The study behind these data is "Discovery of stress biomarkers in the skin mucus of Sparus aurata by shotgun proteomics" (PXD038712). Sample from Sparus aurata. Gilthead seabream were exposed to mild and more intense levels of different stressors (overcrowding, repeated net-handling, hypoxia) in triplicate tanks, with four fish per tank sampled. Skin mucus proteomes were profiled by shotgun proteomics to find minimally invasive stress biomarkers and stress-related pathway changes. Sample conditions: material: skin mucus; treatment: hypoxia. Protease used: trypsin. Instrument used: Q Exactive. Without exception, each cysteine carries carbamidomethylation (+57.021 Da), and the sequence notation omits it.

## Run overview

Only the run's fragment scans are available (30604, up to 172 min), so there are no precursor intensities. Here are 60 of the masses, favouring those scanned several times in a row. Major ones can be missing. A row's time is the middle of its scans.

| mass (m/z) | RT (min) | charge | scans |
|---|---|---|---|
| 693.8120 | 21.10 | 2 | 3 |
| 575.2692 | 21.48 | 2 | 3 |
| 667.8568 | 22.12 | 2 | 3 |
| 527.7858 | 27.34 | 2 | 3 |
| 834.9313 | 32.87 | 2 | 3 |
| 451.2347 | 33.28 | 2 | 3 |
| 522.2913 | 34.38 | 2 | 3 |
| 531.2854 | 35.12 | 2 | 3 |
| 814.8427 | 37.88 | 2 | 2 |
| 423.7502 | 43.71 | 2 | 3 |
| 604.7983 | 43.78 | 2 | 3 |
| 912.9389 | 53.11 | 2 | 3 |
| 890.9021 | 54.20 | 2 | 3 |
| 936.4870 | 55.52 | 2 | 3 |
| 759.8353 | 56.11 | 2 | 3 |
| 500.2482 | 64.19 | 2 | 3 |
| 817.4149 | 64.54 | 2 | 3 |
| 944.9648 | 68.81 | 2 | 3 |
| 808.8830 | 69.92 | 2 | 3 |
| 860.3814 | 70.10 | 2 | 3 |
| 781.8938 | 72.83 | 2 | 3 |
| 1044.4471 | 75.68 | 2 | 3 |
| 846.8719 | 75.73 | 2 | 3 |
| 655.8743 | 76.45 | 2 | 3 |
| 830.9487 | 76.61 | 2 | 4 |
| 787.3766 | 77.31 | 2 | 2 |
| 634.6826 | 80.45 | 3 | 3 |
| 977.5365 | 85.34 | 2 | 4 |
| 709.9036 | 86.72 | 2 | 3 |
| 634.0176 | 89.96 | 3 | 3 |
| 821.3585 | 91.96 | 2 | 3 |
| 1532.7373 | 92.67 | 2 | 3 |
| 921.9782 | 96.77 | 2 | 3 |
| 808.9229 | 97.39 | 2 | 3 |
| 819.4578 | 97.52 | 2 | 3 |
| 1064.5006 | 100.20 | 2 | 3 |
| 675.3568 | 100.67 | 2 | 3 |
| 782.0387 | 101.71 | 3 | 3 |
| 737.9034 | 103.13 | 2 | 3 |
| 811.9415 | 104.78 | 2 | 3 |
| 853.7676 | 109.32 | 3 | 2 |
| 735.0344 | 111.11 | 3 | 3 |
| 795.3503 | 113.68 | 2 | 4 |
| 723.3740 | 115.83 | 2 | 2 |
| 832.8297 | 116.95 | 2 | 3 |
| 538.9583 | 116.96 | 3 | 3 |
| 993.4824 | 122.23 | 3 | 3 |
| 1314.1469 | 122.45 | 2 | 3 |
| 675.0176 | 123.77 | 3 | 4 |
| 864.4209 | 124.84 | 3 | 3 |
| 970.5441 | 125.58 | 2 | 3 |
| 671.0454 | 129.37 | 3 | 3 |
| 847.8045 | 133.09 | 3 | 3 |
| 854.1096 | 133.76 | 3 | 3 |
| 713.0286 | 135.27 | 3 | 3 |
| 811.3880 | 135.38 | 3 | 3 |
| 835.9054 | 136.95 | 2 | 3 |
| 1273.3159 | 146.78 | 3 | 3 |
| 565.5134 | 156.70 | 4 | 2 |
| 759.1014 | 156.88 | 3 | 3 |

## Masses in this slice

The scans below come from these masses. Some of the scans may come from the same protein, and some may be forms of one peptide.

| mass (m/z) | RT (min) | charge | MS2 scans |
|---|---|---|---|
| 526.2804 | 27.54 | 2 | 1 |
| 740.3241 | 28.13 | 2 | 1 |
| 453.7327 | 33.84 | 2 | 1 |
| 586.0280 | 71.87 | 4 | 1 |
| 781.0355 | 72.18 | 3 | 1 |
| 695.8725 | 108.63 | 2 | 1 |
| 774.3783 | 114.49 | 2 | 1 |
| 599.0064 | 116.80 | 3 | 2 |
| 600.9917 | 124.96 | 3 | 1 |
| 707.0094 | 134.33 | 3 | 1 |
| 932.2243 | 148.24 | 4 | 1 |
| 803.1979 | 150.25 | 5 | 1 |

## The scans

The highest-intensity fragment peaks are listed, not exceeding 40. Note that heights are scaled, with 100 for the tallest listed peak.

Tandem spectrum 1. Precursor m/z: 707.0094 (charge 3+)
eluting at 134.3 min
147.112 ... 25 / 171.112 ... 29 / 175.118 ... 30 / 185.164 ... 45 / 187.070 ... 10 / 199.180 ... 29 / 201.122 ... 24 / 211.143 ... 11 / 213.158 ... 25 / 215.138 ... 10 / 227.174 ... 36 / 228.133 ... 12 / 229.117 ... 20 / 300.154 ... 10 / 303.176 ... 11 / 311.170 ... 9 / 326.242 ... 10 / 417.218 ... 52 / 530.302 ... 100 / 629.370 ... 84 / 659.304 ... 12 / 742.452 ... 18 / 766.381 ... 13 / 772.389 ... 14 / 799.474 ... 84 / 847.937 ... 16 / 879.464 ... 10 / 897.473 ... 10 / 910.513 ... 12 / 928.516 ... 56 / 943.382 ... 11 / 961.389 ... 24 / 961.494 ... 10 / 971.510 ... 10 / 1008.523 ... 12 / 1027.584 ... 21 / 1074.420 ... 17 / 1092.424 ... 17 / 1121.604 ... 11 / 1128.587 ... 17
Candidates, best first:
* LGGTIDDCEMVEGLVLNQR - 99%
Source protein: T-complex protein 1 subunit delta (CCT4, A0A671TEU4)
Ions assigned:
  171.112 b2
  175.118 y1
  185.164 int. LV-CO
  187.070 int. EG
  201.122 int. ID-CO
  213.158 int. LV
  215.138 int. TI
  228.133 b3
  229.117 int. ID
  300.154 int. EGL
  303.176 y2
  311.170 b4-H2O
  326.242 int. LVL
  417.218 y3
  530.302 y4
  629.370 y5
  742.452 y6
  799.474 y7
  910.513 y8-H2O
  928.516 y8
  943.382 b9-H2O
  961.389 b9
  1027.584 y9
  1074.420 b10-H2O
  1092.424 b10

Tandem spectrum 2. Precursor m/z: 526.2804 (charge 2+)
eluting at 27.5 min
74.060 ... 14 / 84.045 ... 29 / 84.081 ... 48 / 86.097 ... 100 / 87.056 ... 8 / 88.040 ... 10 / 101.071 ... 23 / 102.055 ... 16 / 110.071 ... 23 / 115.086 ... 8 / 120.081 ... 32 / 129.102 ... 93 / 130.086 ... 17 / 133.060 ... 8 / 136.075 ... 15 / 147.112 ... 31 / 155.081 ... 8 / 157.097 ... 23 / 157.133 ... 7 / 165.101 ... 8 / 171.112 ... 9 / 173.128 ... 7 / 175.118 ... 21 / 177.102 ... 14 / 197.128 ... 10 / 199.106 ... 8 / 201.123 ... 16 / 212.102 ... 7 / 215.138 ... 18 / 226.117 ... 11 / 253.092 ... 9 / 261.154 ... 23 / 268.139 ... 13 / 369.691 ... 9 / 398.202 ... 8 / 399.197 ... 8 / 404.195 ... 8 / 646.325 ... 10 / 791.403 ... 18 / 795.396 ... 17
Candidates, best first:
* [Gln->pyro-Glu]-QRPPTIDNK - 90%
Source protein: Poly [ADP-ribose] polymerase (PARP3, A0A671UE98)
Ions assigned:
  74.060 immonium T
  84.045 a1
  84.081 immonium K-NH3
  86.097 immonium L/I
  87.056 immonium N
  88.040 immonium D
  101.071 immonium Q
  129.102 y1-H2O
  130.086 y1-NH3
  147.112 y1
  261.154 y2
  268.139 b2
  791.403 b7

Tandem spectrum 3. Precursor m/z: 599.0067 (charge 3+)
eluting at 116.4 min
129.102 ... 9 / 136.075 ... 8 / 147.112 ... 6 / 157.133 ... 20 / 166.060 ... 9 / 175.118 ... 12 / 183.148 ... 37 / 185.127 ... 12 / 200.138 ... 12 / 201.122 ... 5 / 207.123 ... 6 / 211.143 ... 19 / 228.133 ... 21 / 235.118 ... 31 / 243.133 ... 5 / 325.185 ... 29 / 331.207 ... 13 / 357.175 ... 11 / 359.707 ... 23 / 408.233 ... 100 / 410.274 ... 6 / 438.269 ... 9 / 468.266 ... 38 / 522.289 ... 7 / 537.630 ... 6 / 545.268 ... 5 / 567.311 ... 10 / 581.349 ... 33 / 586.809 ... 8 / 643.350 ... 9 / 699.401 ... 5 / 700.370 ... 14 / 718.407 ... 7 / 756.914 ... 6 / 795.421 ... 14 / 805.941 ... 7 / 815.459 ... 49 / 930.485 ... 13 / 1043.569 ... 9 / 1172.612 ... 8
Candidates, best first:
* LAAMLPETVVAPSAPSLK - 60%
Source protein: Cleavage stimulation factor subunit 3 (CSTF3, A0A671VH62), if the peptide is right
Ions assigned:
  129.102 y1-H2O
  147.112 y1
  157.133 a2
  185.127 b2
  537.630 y16(3+)
  699.401 y7
  805.941 y16(2+)

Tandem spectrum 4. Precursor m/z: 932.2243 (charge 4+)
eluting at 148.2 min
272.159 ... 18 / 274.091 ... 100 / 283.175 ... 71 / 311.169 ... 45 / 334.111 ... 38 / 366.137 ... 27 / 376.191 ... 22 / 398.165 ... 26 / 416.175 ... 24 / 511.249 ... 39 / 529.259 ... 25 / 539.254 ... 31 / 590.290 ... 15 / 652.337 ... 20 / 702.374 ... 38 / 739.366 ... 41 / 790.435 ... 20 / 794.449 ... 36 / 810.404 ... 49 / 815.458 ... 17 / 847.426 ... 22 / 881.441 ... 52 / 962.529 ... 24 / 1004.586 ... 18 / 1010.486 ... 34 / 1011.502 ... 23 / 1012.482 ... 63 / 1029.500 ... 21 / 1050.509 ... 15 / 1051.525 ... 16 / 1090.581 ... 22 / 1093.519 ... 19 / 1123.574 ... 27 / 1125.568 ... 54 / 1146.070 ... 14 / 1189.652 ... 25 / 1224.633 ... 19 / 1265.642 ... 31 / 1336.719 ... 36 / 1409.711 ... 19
Candidates, best first:
* GPGVPSDLVLIGDHAFPLAMNSQGQVLMAASLYGSGR - 90%
Source protein: Si:ch211-210b2.2 (LOC115569421, A0A671THX7)
Ions assigned:
  272.159 int. ASL
  283.175 a4
  311.169 b4
  376.191 y4
  539.254 y5
  652.337 y6
  739.366 y7
  810.404 y8
  881.441 y9
  1012.482 y10
  1051.525 b21(2+)
  1125.568 y11
  1224.633 y12
  1409.711 y14

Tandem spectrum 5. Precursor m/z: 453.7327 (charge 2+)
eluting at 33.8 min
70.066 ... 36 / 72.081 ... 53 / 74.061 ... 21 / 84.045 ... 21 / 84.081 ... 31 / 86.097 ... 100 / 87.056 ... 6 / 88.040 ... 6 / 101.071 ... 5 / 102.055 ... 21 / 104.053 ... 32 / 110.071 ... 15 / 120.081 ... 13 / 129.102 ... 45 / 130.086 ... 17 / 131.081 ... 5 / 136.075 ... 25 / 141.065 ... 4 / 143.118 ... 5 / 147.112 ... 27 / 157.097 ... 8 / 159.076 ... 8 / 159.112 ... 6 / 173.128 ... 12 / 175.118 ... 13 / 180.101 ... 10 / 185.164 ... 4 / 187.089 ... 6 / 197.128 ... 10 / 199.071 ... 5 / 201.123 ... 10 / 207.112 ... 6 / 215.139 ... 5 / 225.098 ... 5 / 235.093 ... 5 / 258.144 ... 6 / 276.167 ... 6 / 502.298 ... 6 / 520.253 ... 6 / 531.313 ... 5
Candidates, best first: none found

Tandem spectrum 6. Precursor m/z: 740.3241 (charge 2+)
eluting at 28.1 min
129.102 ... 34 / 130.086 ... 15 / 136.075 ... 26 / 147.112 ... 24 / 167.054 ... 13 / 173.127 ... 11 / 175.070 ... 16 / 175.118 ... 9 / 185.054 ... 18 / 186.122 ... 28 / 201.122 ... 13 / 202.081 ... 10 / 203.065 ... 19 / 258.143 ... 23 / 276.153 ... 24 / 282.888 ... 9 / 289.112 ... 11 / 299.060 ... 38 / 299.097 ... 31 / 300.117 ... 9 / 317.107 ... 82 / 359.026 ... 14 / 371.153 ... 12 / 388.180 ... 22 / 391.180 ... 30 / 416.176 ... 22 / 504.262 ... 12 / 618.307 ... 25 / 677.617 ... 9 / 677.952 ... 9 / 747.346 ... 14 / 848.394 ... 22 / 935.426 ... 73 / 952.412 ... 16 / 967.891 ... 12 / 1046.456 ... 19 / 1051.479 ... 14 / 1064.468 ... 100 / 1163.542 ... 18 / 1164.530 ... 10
Candidates, best first:
* DSNVESTENIDEK - 99%
Source protein: Nuclear autoantigenic sperm protein (NASP, A0A671UQ78)
Ions assigned:
  129.102 y1-H2O
  130.086 y1-NH3
  147.112 y1
  175.070 a2
  185.054 b2-H2O
  202.081 int. SN
  203.065 b2
  258.143 y2-H2O
  276.153 y2
  289.112 a3
  299.097 b3-H2O
  317.107 b3
  388.180 a4
  391.180 y3
  416.176 b4
  504.262 y4
  618.307 y5
  747.346 y6
  848.394 y7
  935.426 y8
  1046.456 y9-H2O
  1064.468 y9
  1163.542 y10

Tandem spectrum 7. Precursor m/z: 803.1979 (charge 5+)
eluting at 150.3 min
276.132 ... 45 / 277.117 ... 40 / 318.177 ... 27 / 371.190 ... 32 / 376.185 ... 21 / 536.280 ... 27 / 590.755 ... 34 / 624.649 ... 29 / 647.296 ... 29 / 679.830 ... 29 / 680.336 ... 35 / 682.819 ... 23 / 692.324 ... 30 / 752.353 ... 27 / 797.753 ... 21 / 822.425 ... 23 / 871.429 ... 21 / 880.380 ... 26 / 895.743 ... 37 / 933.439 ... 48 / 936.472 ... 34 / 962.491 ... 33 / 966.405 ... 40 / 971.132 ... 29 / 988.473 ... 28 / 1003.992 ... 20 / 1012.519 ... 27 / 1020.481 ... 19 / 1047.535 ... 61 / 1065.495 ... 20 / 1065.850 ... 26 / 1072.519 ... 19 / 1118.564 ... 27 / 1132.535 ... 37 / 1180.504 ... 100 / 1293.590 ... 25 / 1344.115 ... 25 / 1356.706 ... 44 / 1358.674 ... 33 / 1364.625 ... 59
Candidates, best first:
* IQEFVAEGGGLLIGGHAWHWEQTHPGQNPLTDFAGNK - 90%
Source protein: Si:ch211-210b2.2 (LOC115569421, A0A671THX7)
Ions assigned:
  276.132 int. FAG
  318.177 y3
  371.190 b3
  376.185 int. EFV
  536.280 y5
  679.830 y13(2+)
  680.336 y13(2+)+i
  752.353 y7
  895.743 y24(3+)
  933.439 y25(3+)
  962.491 y9
  971.132 y26(3+)
  988.473 b10
  1020.481 y18(2+)
  1065.850 y30(3+)
  1132.535 y32(3+)
  1358.674 y13

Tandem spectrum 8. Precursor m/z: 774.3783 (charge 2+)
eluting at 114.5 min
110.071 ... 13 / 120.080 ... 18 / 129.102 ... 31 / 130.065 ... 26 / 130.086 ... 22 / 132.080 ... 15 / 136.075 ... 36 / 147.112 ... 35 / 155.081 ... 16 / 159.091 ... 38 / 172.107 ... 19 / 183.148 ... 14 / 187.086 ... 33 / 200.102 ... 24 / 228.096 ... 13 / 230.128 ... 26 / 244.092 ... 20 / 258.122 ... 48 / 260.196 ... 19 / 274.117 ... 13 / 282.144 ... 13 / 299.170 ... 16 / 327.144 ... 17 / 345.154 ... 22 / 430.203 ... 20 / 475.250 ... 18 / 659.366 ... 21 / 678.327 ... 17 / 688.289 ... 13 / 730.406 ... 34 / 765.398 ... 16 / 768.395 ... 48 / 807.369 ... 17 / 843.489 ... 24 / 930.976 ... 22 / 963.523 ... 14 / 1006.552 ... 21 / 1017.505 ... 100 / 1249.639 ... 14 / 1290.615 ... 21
Candidates, best first:
* AWSWPIETATEEK - 90%
Source protein: Si:ch211-210b2.2 (LOC115569421, A0A671THX7)
Ions assigned:
  129.102 y1-H2O
  130.086 y1-NH3
  147.112 y1
  159.091 immonium W
  230.128 a2
  258.122 b2
  327.144 b3-H2O
  345.154 b3
  678.327 y6
  807.369 y7
  1017.505 y9
  1290.615 y11

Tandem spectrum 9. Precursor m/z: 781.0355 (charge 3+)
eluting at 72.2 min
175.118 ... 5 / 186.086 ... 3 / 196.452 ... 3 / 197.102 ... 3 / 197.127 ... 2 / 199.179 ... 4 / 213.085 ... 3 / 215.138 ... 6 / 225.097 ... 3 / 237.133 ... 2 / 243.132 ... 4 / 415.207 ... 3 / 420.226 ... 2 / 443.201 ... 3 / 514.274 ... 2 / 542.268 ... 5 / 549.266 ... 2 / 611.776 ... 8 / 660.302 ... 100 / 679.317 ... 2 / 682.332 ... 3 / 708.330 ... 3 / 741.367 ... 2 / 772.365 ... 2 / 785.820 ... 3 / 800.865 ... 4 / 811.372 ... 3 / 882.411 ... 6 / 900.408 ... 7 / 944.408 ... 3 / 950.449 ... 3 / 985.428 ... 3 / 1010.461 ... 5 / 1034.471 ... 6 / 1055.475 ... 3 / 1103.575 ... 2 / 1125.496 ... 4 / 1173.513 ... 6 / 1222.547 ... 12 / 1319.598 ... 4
Candidates, best first:
* FASHVAQGQELTQHEEECLK - 99%
Source protein: Si:ch211-210b2.2 (LOC115569421, A0A671THX7)
Ions assigned:
  186.086 int. QG
  197.102 int. SH-CO
  197.127 int. LT-H2O
  215.138 int. LT
  225.097 int. SH
  237.133 int. HV
  243.132 int. EL
  415.207 a4
  420.226 y3
  443.201 b4
  514.274 a5
  542.268 b5
  549.266 y4
  660.302 y5-H2O
  679.317 y17(3+)
  708.330 y11(2+)
  741.367 b7
  800.865 y13(2+)
  900.408 y15(2+)
  944.408 y7
  1055.475 b10
  1173.513 y9

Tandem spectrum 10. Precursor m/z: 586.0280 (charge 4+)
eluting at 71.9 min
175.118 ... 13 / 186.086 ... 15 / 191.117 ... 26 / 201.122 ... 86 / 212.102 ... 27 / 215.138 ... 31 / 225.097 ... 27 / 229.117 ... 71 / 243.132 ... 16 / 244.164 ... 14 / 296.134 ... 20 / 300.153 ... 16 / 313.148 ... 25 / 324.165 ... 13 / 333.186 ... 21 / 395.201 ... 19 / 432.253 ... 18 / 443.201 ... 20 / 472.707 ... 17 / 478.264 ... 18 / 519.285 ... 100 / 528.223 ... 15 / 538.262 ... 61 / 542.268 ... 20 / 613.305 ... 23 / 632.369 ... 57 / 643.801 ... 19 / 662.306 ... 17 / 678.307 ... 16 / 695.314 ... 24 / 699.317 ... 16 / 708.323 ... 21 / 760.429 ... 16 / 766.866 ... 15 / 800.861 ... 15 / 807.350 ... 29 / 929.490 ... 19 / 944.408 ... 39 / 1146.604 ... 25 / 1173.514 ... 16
Same neutral mass as scan 9, in a different charge state and at about the same time. The peaks in common include scan 9's b4, b5, y7, y9, y11(2+) and y13(2+).
Candidates, best first:
* FASHVAQGQELTQHEEECLK - 99%
Source protein: Si:ch211-210b2.2 (LOC115569421, A0A671THX7)
Ions assigned:
  191.117 a2
  296.134 int. ASH
  324.165 int. SHV
  395.201 int. ASHV
  443.201 b4
  472.707 y7(2+)
  528.223 y8-NH3(2+)
  542.268 b5
  613.305 b6
  643.801 y10(2+)
  678.307 y5
  699.317 y11-H2O(2+)
  708.323 y11(2+)
  800.861 y13(2+)
  807.350 y6
  944.408 y7
  1173.514 y9

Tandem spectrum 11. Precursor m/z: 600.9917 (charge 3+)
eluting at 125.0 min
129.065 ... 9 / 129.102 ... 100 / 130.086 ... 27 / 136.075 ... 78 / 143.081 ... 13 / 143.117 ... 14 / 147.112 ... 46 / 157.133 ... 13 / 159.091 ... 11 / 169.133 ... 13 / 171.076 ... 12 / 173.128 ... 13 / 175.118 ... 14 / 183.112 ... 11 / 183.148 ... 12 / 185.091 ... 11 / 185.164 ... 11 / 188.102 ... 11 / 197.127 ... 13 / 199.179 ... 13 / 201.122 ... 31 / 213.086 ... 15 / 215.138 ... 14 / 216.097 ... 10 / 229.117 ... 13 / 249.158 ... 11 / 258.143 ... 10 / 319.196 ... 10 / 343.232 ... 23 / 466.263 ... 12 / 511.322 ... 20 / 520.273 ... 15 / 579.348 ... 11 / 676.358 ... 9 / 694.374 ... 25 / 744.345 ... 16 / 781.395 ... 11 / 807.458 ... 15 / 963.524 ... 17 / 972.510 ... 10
Candidates, best first:
* NTLICHVTGFFPAPVK - 90%
Source protein: a variant or close relative of MHC class II alpha antigen (Spau-DAA, Q4U1C7)
Ions assigned:
  129.102 y1-H2O
  130.086 y1-NH3
  147.112 y1
  188.102 a2
  216.097 b2
  258.143 int. VTG
  343.232 y3
  511.322 y5
  963.524 y9

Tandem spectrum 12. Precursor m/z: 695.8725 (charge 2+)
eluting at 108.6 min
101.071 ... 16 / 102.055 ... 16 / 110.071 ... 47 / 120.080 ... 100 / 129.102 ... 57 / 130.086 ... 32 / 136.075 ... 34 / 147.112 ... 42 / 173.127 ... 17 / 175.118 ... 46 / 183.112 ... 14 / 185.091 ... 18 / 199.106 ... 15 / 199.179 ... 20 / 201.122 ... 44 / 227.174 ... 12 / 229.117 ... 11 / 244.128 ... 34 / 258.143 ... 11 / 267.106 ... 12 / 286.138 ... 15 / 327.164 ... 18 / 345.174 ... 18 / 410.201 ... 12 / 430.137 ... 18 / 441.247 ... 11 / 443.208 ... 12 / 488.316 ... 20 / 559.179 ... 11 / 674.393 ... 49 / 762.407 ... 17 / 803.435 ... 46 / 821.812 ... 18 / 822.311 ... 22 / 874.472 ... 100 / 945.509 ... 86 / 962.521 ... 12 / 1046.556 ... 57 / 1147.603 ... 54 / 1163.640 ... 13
Candidates, best first:
* SGVTTAAEWSLLR - 99%
Source protein: Si:ch211-210b2.2 (LOC115569421, A0A671THX7)
Ions assigned:
  102.055 immonium E
  173.127 int. VT-CO
  175.118 y1
  183.112 int. VT-H2O
  199.179 int. LL-CO
  201.122 int. VT
  227.174 int. LL
  244.128 b3
  258.143 int. GVT
  327.164 b4-H2O
  345.174 b4
  488.316 y4
  674.393 y5
  803.435 y6
  874.472 y7
  945.509 y8
  1046.556 y9
  1147.603 y10

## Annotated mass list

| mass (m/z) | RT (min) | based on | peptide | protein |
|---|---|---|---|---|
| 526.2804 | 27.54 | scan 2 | [Gln->pyro-Glu]-QRPPTIDNK | PARP3 |
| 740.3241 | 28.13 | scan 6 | DSNVESTENIDEK | NASP |
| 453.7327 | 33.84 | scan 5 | not assigned | - |
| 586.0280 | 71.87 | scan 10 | FASHVAQGQELTQHEEECLK | Si:ch211-210b2.2 (A0A671THX7) |
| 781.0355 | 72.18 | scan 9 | FASHVAQGQELTQHEEECLK | Si:ch211-210b2.2 (A0A671THX7) |
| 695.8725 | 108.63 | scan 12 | SGVTTAAEWSLLR | Si:ch211-210b2.2 (A0A671THX7) |
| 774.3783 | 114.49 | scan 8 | AWSWPIETATEEK | Si:ch211-210b2.2 (A0A671THX7) |
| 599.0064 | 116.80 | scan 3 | LAAMLPETVVAPSAPSLK (uncertain) | CSTF3, if the peptide is right |
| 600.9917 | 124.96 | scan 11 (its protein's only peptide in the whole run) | NTLICHVTGFFPAPVK | a variant or close relative of Spau-DAA (rests on one peptide) |
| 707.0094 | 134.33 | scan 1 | LGGTIDDCEMVEGLVLNQR | CCT4 |
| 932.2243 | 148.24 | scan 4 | GPGVPSDLVLIGDHAFPLAMNSQGQVLMAASLYGSGR | Si:ch211-210b2.2 (A0A671THX7) |
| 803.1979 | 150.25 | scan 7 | IQEFVAEGGGLLIGGHAWHWEQTHPGQNPLTDFAGNK | Si:ch211-210b2.2 (A0A671THX7) |

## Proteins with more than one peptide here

- Scans 4, 7, 8, 9, 10 and 12: 5 peptides of Si:ch211-210b2.2 (LOC115569421, A0A671THX7). These scans cover residues 28-64, 353-389, 430-449, 647-659 and 890-902 of its 918 residues.